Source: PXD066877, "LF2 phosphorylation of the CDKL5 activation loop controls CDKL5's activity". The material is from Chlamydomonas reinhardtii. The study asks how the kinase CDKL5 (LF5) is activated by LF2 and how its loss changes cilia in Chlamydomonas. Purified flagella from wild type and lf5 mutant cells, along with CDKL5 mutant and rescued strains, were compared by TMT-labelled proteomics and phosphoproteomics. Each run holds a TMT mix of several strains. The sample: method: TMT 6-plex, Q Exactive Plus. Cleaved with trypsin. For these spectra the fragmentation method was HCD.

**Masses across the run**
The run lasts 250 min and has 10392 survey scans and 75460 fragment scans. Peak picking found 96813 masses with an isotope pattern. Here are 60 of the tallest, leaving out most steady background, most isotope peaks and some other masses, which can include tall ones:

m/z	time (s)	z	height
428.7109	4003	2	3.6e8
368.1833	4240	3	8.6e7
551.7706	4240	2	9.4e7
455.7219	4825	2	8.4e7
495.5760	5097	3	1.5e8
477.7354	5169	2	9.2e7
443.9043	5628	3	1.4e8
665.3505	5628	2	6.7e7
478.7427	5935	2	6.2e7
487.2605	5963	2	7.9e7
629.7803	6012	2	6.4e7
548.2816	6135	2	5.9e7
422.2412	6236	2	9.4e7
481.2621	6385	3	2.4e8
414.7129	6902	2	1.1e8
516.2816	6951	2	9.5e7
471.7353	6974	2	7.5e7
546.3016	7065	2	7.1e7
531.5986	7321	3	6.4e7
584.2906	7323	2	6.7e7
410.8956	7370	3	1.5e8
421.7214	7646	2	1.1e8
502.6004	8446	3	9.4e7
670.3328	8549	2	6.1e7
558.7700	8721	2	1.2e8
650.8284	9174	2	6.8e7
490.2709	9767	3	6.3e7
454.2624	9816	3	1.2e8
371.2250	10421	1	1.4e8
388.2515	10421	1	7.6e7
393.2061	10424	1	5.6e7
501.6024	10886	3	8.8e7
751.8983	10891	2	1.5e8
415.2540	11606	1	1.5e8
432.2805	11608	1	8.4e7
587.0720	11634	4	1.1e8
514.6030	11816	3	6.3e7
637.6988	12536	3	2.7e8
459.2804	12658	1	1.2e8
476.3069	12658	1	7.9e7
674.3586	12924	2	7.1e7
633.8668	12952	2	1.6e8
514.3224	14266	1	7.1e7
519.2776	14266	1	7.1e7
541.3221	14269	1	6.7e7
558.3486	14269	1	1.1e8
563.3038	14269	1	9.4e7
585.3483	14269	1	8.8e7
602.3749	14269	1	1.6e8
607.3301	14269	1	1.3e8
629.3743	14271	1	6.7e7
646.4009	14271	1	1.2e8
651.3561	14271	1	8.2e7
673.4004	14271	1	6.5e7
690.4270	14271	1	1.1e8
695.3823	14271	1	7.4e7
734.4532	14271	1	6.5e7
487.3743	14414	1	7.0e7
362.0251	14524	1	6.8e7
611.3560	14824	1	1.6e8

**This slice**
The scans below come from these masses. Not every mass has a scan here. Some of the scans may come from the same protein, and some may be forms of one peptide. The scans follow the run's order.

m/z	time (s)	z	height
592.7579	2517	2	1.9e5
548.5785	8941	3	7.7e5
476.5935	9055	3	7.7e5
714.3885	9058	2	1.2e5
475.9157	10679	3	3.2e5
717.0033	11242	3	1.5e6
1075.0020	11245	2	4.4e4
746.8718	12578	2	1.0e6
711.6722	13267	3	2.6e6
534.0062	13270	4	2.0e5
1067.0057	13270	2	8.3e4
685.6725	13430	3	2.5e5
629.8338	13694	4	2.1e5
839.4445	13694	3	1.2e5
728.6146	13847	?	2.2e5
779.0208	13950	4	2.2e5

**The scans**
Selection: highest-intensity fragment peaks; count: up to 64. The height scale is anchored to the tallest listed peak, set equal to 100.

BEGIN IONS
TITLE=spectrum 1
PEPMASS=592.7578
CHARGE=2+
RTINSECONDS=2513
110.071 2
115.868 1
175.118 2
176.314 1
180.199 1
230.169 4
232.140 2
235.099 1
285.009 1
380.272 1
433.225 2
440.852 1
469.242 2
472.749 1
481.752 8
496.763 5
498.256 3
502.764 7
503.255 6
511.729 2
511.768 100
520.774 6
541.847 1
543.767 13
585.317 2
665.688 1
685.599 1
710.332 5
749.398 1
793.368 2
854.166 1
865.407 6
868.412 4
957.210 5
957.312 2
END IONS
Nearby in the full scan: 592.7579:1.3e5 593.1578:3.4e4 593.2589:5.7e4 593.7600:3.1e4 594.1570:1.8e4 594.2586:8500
Fragment ions: -
Interpretation: no reliable match

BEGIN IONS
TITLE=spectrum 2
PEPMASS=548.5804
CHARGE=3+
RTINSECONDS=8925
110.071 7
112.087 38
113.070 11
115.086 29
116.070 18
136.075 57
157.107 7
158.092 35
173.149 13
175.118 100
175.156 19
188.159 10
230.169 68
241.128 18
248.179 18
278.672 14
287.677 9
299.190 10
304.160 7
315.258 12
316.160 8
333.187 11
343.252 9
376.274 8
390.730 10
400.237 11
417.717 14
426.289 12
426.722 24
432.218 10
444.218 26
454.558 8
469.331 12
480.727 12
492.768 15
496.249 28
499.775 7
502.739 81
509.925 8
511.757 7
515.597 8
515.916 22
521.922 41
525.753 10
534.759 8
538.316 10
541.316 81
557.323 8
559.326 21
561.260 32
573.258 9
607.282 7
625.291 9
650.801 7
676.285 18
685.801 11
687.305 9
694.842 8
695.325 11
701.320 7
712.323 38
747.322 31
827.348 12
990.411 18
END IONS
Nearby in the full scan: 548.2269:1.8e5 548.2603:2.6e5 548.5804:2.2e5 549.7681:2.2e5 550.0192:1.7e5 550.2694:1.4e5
Fragment ions:
| m/z | ion |
|---|---|
| 175.118 | y1 +R |
| 333.187 | y3 +SA |
| 496.249 | y4 +Y |
| 625.291 | y5 +E |
| 712.323 | y6 +S |
| 827.348 | y7 +D |
| 990.411 | y8 +Y |
| 157.107 | y1-H2O |
| 158.092 | y1-NH3 |
| 316.160 | y3-NH3 |
| 607.282 | y5-H2O |
| 400.237 | b2-H3PO4 |
| 278.672 | b3-H3PO4 2+ |
| 417.717 | b5-H3PO4 2+ |
| 525.753 | b7-H3PO4 2+ |
| 650.801 | b9-H3PO4 2+ |
| 515.916 | p-H3PO4 3+ |
| 112.087 | R-NH3 immonium |
| 136.075 | Y immonium |
| 230.169 | whole tag |
Interpretation: (tmt)-S(ph)TRYDSEYSAR
Chance of being right: 80%
Competing matches: (tmt)-ST(ph)RYDSEYSAR (15%)

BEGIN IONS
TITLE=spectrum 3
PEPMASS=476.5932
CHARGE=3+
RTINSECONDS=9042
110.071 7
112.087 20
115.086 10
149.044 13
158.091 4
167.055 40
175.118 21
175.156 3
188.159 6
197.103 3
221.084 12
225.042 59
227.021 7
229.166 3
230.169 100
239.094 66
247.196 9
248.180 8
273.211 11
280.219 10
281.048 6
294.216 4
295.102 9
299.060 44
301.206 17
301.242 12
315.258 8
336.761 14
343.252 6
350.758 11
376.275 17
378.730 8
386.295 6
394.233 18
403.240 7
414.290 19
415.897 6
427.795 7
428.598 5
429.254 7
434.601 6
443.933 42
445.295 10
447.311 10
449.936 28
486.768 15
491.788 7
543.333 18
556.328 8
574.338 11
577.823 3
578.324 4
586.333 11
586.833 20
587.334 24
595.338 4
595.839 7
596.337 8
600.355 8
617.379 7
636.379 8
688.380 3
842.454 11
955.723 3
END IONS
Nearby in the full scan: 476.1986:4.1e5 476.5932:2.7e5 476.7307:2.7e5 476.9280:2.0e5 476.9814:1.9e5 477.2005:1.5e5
Fragment ions:
| m/z | ion |
|---|---|
| 376.275 | y1 +K(tmt) |
| 301.206 | b1 +(tmt)-A |
| 414.290 | b2 +L |
| 543.333 | b3 +E |
| 600.355 | b4 +G |
| 378.730 | b5 2+ +R |
| 445.295 | y2-H3PO4 |
| 574.338 | y3-H3PO4 |
| 394.233 | y5-H3PO4 2+ |
| 273.211 | a1 |
| 386.295 | a2 |
| 443.933 | p-H3PO4 3+ |
| 112.087 | R-NH3 immonium |
| 230.169 | whole tag |
Interpretation: (tmt)-ALEGRES(ph)K(tmt)
Chance of being right: 99%

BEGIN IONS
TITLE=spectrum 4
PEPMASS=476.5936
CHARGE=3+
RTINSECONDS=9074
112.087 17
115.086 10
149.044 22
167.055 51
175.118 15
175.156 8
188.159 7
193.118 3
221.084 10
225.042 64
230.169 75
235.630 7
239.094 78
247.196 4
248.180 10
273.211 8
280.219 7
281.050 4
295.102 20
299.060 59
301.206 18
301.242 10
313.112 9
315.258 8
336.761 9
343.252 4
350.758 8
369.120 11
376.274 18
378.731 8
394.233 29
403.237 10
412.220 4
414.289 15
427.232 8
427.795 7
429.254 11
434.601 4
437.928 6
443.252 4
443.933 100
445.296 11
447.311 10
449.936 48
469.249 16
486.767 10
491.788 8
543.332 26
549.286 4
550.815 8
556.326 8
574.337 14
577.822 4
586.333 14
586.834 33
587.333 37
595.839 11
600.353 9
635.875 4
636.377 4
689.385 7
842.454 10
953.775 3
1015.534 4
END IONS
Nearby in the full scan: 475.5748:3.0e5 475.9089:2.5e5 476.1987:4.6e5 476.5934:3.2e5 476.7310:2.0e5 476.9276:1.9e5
Same precursor as scan 3. Shared peaks include that scan's b1, b2, b3, b4, b5 2+ and y1.
Fragment ions:
| m/z | ion |
|---|---|
| 376.274 | y1 +K(tmt) |
| 301.206 | b1 +(tmt)-A |
| 414.289 | b2 +L |
| 543.332 | b3 +E |
| 600.353 | b4 +G |
| 378.731 | b5 2+ +R |
| 443.252 | b6 2+ +E |
| 445.296 | y2-H3PO4 |
| 574.337 | y3-H3PO4 |
| 394.233 | y5-H3PO4 2+ |
| 273.211 | a1 |
| 443.933 | p-H3PO4 3+ |
| 112.087 | R-NH3 immonium |
| 230.169 | whole tag |
Interpretation: (tmt)-ALEGRES(ph)K(tmt)
Chance of being right: 99%

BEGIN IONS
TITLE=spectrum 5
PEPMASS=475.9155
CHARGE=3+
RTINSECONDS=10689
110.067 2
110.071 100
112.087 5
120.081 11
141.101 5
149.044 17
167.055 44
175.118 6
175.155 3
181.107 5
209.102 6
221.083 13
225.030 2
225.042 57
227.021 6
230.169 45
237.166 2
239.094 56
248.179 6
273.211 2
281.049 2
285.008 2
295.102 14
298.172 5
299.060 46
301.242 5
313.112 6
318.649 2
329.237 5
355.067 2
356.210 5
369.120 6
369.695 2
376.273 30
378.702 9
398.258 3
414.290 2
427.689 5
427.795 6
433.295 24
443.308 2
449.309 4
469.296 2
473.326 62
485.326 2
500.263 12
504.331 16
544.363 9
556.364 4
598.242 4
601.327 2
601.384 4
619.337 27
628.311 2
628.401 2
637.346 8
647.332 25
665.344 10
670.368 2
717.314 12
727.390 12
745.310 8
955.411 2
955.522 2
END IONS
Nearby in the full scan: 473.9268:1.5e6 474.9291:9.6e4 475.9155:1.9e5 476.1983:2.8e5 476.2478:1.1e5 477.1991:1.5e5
Fragment ions:
| m/z | ion |
|---|---|
| 376.273 | y1 +K(tmt) |
| 473.326 | y2 +P |
| 237.166 | y2 2+ |
| 544.363 | y3 +A |
| 598.242 | b4 |
| 745.310 | b5 +F |
| 955.522 | y7-NH3 |
| 356.210 | b2-H3PO4 |
| 500.263 | b4-H3PO4 |
| 647.332 | b5-H3PO4 |
| 717.314 | a5 |
| 110.071 | H immonium |
| 120.081 | F immonium |
| 230.169 | whole tag |
Interpretation: (tmt)-GS(ph)SGFHAPK(tmt)
Chance of being right: 75%
Competing matches: (tmt)-GSS(ph)GFHAPK(tmt) (25%)

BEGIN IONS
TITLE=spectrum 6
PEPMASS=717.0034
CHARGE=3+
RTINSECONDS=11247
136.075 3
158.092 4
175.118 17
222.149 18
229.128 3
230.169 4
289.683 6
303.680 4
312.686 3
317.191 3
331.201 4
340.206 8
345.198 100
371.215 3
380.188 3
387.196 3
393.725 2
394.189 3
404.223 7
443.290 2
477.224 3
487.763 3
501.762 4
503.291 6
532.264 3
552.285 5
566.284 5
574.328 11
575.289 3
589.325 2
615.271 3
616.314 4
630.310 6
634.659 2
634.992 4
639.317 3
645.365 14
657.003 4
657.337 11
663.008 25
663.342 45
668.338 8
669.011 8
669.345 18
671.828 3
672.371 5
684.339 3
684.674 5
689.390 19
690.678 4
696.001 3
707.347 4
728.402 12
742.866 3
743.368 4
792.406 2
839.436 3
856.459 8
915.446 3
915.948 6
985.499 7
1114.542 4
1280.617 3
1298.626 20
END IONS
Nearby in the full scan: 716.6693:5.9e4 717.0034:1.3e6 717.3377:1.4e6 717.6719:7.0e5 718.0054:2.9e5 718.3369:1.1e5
Fragment ions:
| m/z | ion |
|---|---|
| 175.118 | y1 +R |
| 317.191 | y3 +AA |
| 404.223 | y4 +S |
| 503.291 | y5 +V |
| 574.328 | y6 +A |
| 645.365 | y7 +A |
| 792.406 | y8 +M(ox) |
| 443.290 | b2 +(tmt)-GR |
| 222.149 | b2 2+ |
| 303.680 | b3 2+ +Y |
| 394.189 | b4 2+ +T(ph) |
| 615.271 | b8 2+ |
| 158.092 | y1-NH3 |
| 229.128 | y2-NH3 |
| 387.196 | y4-NH3 |
| 728.402 | y8-CH4SO |
| 856.459 | y9-CH4SO |
| 985.499 | y10-CH4SO |
| 1114.542 | y11-CH4SO |
| 1298.626 | y13-CH4SO |
| 589.325 | b3-NH3 |
| 689.390 | b4-H3PO4 |
| 345.198 | b4-H3PO4 2+ |
| 393.725 | b5-H3PO4 2+ |
| 477.224 | b6-H2O 2+ |
| 501.762 | b7-H3PO4 2+ |
| 566.284 | b8-H3PO4 2+ |
| 630.310 | b9-H3PO4 2+ |
| 684.339 | p-H3PO4 3+ |
| 136.075 | Y immonium |
| 230.169 | whole tag |
| 684.674 | p-H3PO4 3+ M+1 |
Interpretation: (tmt)-GRYT(ph)PSEEQM(ox)AAVSAAR
Chance of being right: 99%

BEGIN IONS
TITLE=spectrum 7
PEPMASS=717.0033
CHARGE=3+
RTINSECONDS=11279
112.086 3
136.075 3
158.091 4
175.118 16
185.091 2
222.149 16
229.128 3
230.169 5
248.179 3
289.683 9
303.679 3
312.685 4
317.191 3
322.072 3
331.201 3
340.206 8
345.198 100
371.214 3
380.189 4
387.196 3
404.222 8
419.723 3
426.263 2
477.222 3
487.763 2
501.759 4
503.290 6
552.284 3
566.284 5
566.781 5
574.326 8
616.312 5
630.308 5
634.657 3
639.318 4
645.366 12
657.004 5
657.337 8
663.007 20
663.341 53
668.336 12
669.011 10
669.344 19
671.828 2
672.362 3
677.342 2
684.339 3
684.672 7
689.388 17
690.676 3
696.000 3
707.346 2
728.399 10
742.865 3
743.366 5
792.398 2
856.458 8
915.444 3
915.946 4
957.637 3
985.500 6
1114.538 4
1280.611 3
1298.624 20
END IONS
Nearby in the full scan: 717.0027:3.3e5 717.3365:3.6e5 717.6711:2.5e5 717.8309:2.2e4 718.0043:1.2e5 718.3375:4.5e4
Same precursor as scan 6. The peaks in common include scan 6's b3 2+, y1, y3, y4, y5, y6, y7 and y8.
Fragment ions:
| m/z | ion |
|---|---|
| 175.118 | y1 +R |
| 317.191 | y3 +AA |
| 404.222 | y4 +S |
| 503.290 | y5 +V |
| 574.326 | y6 +A |
| 645.366 | y7 +A |
| 792.398 | y8 +M(ox) |
| 222.149 | b2 2+ +(tmt)-GR |
| 303.679 | b3 2+ +Y |
| 158.091 | y1-NH3 |
| 229.128 | y2-NH3 |
| 387.196 | y4-NH3 |
| 728.399 | y8-CH4SO |
| 856.458 | y9-CH4SO |
| 985.500 | y10-CH4SO |
| 1114.538 | y11-CH4SO |
| 1298.624 | y13-CH4SO |
| 426.263 | b2-NH3 |
| 689.388 | b4-H3PO4 |
| 345.198 | b4-H3PO4 2+ |
| 477.222 | b6-H2O 2+ |
| 501.759 | b7-H3PO4 2+ |
| 566.284 | b8-H3PO4 2+ |
| 630.308 | b9-H3PO4 2+ |
| 684.339 | p-H3PO4 3+ |
| 185.091 | internal PS |
| 112.086 | R-NH3 immonium |
| 136.075 | Y immonium |
| 230.169 | whole tag |
| 566.781 | b8-H3PO4 2+ M+1 |
| 684.672 | p-H3PO4 3+ M+1 |
Interpretation: (tmt)-GRYT(ph)PSEEQM(ox)AAVSAAR
Chance of being right: 99%

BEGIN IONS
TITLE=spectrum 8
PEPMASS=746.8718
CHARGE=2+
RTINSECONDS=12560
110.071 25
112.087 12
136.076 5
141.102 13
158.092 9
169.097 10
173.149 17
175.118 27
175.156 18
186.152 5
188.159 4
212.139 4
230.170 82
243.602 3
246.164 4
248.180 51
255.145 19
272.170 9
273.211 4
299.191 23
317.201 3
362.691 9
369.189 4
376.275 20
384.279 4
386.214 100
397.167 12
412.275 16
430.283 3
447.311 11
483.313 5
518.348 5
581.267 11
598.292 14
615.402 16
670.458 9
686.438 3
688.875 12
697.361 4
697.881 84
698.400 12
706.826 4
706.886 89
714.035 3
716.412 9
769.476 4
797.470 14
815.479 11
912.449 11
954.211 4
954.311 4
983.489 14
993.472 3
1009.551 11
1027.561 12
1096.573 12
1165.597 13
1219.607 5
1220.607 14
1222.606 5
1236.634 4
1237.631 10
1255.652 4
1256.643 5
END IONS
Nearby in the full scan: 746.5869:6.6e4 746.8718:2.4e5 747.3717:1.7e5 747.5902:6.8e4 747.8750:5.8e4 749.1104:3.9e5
Fragment ions:
| m/z | ion |
|---|---|
| 175.118 | y1 +R |
| 272.170 | y2 +P |
| 386.214 | y4 +GG |
| 598.292 | y6 +PD |
| 697.361 | y7 +V |
| 912.449 | y9 +TN |
| 983.489 | y10 +A |
| 1096.573 | y11 +L |
| 397.167 | b1 +(tmt)-S(ph) |
| 158.092 | y1-NH3 |
| 255.145 | y2-NH3 |
| 369.189 | y4-NH3 |
| 581.267 | y6-NH3 |
| 412.275 | b2-H3PO4 |
| 483.313 | b3-H3PO4 |
| 698.400 | b5-H3PO4 |
| 797.470 | b6-H3PO4 |
| 1009.551 | b8-H3PO4 |
| 697.881 | p-H3PO4 2+ |
| 112.087 | R-NH3 immonium |
| 230.170 | whole tag |
Interpretation: (tmt)-S(ph)LATNVPDGGPR
Chance of being right: 99%

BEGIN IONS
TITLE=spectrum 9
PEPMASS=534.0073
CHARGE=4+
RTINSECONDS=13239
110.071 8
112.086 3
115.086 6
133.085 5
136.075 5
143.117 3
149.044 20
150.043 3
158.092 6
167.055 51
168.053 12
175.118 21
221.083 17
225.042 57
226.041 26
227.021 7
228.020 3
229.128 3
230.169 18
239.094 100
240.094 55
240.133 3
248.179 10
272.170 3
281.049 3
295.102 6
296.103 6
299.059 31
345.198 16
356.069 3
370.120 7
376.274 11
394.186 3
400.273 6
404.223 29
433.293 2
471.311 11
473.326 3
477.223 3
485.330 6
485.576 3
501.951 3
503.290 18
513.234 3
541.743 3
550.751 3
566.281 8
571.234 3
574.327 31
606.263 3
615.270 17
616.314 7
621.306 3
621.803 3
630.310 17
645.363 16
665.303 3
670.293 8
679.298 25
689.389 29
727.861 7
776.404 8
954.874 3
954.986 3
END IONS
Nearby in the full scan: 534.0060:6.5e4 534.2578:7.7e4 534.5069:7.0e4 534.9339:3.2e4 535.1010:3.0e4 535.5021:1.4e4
Compared with scan 7, the neutral mass is about 15.99 Da lighter. Recurring here: scan 7's y1, y4, y5, y6 and y7. Shifted by that mass: that scan's y8 to 776.404.
Fragment ions:
| m/z | ion |
|---|---|
| 175.118 | y1 +R |
| 404.223 | y4 +SAA |
| 503.290 | y5 +V |
| 574.327 | y6 +A |
| 645.363 | y7 +A |
| 776.404 | y8 +M |
| 394.186 | b4 2+ |
| 550.751 | b7 2+ +PSE |
| 615.270 | b8 2+ +E |
| 679.298 | b9 2+ +Q |
| 158.092 | y1-NH3 |
| 229.128 | y2-NH3 |
| 665.303 | y13-NH3 2+ |
| 689.389 | b4-H3PO4 |
| 345.198 | b4-H3PO4 2+ |
| 477.223 | b6-H2O 2+ |
| 541.743 | b7-H2O 2+ |
| 566.281 | b8-H3PO4 2+ |
| 606.263 | b8-H2O 2+ |
| 630.310 | b9-H3PO4 2+ |
| 670.293 | b9-H2O 2+ |
| 571.234 | internal PSEEQ |
| 112.086 | R-NH3 immonium |
| 136.075 | Y immonium |
| 230.169 | whole tag |
Interpretation: (tmt)-GRYT(ph)PSEEQMAAVSAAR
Chance of being right: 99%

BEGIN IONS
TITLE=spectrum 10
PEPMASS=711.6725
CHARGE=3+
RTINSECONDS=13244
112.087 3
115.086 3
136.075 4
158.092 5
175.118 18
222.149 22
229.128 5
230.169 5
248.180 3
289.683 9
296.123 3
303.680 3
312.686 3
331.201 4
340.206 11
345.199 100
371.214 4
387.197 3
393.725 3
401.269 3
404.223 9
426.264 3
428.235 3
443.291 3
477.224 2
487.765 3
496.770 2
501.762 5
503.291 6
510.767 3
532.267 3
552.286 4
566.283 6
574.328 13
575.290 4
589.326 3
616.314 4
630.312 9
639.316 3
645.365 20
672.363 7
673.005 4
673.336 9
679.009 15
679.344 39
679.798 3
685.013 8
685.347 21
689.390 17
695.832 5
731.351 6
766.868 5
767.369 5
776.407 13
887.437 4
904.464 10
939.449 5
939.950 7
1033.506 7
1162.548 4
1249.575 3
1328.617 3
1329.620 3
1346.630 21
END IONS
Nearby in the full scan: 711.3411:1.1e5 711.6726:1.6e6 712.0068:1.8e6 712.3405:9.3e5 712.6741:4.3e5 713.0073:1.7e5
Same neutral mass as scan 9, in a different charge state and at about the same time. The peaks in common include that scan's y1, y4, y5, y6, y7 and y8.
Fragment ions:
| m/z | ion |
|---|---|
| 175.118 | y1 +R |
| 404.223 | y4 +SAA |
| 503.291 | y5 +V |
| 574.328 | y6 +A |
| 645.365 | y7 +A |
| 776.407 | y8 +M |
| 904.464 | y9 +Q |
| 1033.506 | y10 +E |
| 1162.548 | y11 +E |
| 1249.575 | y12 +S |
| 1346.630 | y13 +P |
| 443.291 | b2 +(tmt)-GR |
| 222.149 | b2 2+ |
| 303.680 | b3 2+ +Y |
| 158.092 | y1-NH3 |
| 229.128 | y2-NH3 |
| 387.197 | y4-NH3 |
| 887.437 | y9-NH3 |
| 1328.617 | y13-H2O |
| 426.264 | b2-NH3 |
| 589.326 | b3-NH3 |
| 689.390 | b4-H3PO4 |
| 345.199 | b4-H3PO4 2+ |
| 393.725 | b5-H3PO4 2+ |
| 477.224 | b6-H2O 2+ |
| 501.762 | b7-H3PO4 2+ |
| 566.283 | b8-H3PO4 2+ |
| 630.312 | b9-H3PO4 2+ |
| 695.832 | b10-H3PO4 2+ |
| 731.351 | b11-H3PO4 2+ |
| 766.868 | b12-H3PO4 2+ |
| 679.009 | p-H3PO4 3+ |
| 112.087 | R-NH3 immonium |
| 136.075 | Y immonium |
| 230.169 | whole tag |
| 767.369 | b12-H3PO4 2+ M+1 |
| 1329.620 | y13-H2O M+1 |
Interpretation: (tmt)-GRYT(ph)PSEEQMAAVSAAR
Chance of being right: 99%

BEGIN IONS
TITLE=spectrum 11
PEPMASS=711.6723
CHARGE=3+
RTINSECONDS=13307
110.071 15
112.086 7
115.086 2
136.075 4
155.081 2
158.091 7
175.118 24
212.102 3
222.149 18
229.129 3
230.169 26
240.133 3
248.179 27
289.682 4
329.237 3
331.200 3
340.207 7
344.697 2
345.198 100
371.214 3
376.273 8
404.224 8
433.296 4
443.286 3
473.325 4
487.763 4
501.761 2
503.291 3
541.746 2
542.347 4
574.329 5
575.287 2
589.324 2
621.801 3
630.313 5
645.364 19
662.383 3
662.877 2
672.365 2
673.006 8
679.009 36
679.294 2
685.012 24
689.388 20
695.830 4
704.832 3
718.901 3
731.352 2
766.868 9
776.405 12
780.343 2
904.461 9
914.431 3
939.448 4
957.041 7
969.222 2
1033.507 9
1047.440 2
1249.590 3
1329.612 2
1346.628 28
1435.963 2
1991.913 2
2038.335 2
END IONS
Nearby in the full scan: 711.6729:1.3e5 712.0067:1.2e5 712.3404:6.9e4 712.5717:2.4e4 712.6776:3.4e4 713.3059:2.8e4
The same precursor as scan 10. Shared peaks include scan 10's y4, y5, y6, y7, y8, y9, y10 and y13.
Fragment ions:
| m/z | ion |
|---|---|
| 175.118 | y1 +R |
| 404.224 | y4 +SAA |
| 503.291 | y5 +V |
| 574.329 | y6 +A |
| 645.364 | y7 +A |
| 776.405 | y8 +M |
| 904.461 | y9 +Q |
| 1033.507 | y10 +E |
| 1346.628 | y13 +PSE |
| 443.286 | b2 +(tmt)-GR |
| 222.149 | b2 2+ |
| 679.294 | b9 2+ |
| 780.343 | b11 2+ +MA |
| 158.091 | y1-NH3 |
| 229.129 | y2-NH3 |
| 1329.612 | y13-NH3 |
| 589.324 | b3-NH3 |
| 689.388 | b4-H3PO4 |
| 345.198 | b4-H3PO4 2+ |
| 501.761 | b7-H3PO4 2+ |
| 541.746 | b7-H2O 2+ |
| 630.313 | b9-H3PO4 2+ |
| 695.830 | b10-H3PO4 2+ |
| 731.352 | b11-H3PO4 2+ |
| 766.868 | b12-H3PO4 2+ |
| 679.009 | p-H3PO4 3+ |
| 112.086 | R-NH3 immonium |
| 136.075 | Y immonium |
| 230.169 | whole tag |
Interpretation: (tmt)-GRYT(ph)PSEEQMAAVSAAR
Chance of being right: 99%

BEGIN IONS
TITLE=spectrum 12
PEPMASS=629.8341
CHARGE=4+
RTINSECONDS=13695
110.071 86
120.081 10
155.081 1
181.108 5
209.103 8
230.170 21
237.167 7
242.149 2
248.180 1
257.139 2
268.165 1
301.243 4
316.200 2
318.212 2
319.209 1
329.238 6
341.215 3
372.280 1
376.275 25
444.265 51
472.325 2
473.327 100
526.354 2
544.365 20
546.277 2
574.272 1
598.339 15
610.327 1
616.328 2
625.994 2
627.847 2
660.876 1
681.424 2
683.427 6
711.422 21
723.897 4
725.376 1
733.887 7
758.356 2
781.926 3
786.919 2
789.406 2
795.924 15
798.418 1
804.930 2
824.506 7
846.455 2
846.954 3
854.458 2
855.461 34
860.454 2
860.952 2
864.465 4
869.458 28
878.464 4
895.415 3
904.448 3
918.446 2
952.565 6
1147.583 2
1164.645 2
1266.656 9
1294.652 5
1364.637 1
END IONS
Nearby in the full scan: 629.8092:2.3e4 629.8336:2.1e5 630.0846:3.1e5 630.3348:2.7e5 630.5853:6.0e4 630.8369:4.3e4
Fragment ions:
| m/z | ion |
|---|---|
| 376.275 | y1 +K(tmt) |
| 473.327 | y2 +P |
| 237.167 | y2 2+ |
| 544.365 | y3 +A |
| 681.424 | y4 +H |
| 341.215 | y4 2+ |
| 329.238 | b1 +(tmt)-V |
| 444.265 | b2 +D |
| 598.339 | b4 +PG |
| 711.422 | b5 +L |
| 824.506 | b6 +L |
| 952.565 | b7 +Q |
| 1164.645 | b9 +PD |
| 660.876 | b10 2+ +R |
| 918.446 | b15 2+ |
| 526.354 | y3-H2O |
| 627.847 | y10-H3PO4 2+ |
| 733.887 | y12-H3PO4 2+ |
| 854.458 | y14-H3PO4 2+ |
| 723.897 | b12-H3PO4 2+ |
| 795.924 | b14-H3PO4 2+ |
| 869.458 | b15-H3PO4 2+ |
| 301.243 | a1 |
| 683.427 | a5 |
| 155.081 | internal PG |
| 181.108 | internal HA-CO |
| 209.103 | internal HA |
| 242.149 | internal LQ |
| 268.165 | internal PGL |
| 110.071 | H immonium |
| 120.081 | F immonium |
| 230.170 | whole tag |
Interpretation: (tmt)-VDPGLLQPDRGS(ph)SGFHAPK(tmt)
Chance of being right: 85%
Competing matches: (tmt)-VDPGLLQPDRGSS(ph)GFHAPK(tmt) (15%)

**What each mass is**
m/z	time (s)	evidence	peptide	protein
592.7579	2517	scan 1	no label	-
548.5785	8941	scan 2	(tmt)-S(ph)TRYDSEYSAR (site uncertain)	Uncharacterized protein (A8HPK6)
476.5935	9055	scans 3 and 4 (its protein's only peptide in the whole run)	(tmt)-ALEGRES(ph)K(tmt)	Uncharacterized protein (A0A2K3D212) (rests on one peptide)
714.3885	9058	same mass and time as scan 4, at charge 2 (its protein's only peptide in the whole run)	(tmt)-ALEGRES(ph)K(tmt)	Uncharacterized protein (A0A2K3D212) (rests on one peptide)
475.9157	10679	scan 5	(tmt)-GS(ph)SGFHAPK(tmt) (site uncertain)	Uncharacterized protein (A0A2K3DSM6)
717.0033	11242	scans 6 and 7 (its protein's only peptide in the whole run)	(tmt)-GRYT(ph)PSEEQM(ox)AAVSAAR	Centrosomal protein of 104 kDa (A0A2K3D9W0) (rests on one peptide)
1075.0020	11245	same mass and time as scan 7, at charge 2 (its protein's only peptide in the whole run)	(tmt)-GRYT(ph)PSEEQM(ox)AAVSAAR	Centrosomal protein of 104 kDa (A0A2K3D9W0) (rests on one peptide)
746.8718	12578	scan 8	(tmt)-S(ph)LATNVPDGGPR	Uncharacterized protein (A8HPK6)
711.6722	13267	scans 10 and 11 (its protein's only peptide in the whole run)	(tmt)-GRYT(ph)PSEEQMAAVSAAR	Centrosomal protein of 104 kDa (A0A2K3D9W0) (rests on one peptide)
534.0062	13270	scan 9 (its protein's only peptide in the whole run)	(tmt)-GRYT(ph)PSEEQMAAVSAAR	Centrosomal protein of 104 kDa (A0A2K3D9W0) (rests on one peptide)
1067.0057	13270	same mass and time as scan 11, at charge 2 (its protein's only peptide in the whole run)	(tmt)-GRYT(ph)PSEEQMAAVSAAR	Centrosomal protein of 104 kDa (A0A2K3D9W0) (rests on one peptide)
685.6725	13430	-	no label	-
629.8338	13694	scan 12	(tmt)-VDPGLLQPDRGS(ph)SGFHAPK(tmt) (site uncertain)	Uncharacterized protein (A0A2K3DSM6)
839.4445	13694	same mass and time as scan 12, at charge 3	(tmt)-VDPGLLQPDRGS(ph)SGFHAPK(tmt) (site uncertain)	Uncharacterized protein (A0A2K3DSM6)
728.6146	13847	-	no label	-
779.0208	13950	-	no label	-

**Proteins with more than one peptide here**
- Scans 2 and 8: 2 peptides of Uncharacterized protein (CHLRE_01g015850v5, A8HPK6). These scans cover residues 73-84 and 140-150 of its 312 residues.
- Scans 5 and 12: 2 peptides of Uncharacterized protein (CHLRE_05g234640v5, A0A2K3DSM6). These scans cover residues 3461-3479 of its 3529 residues.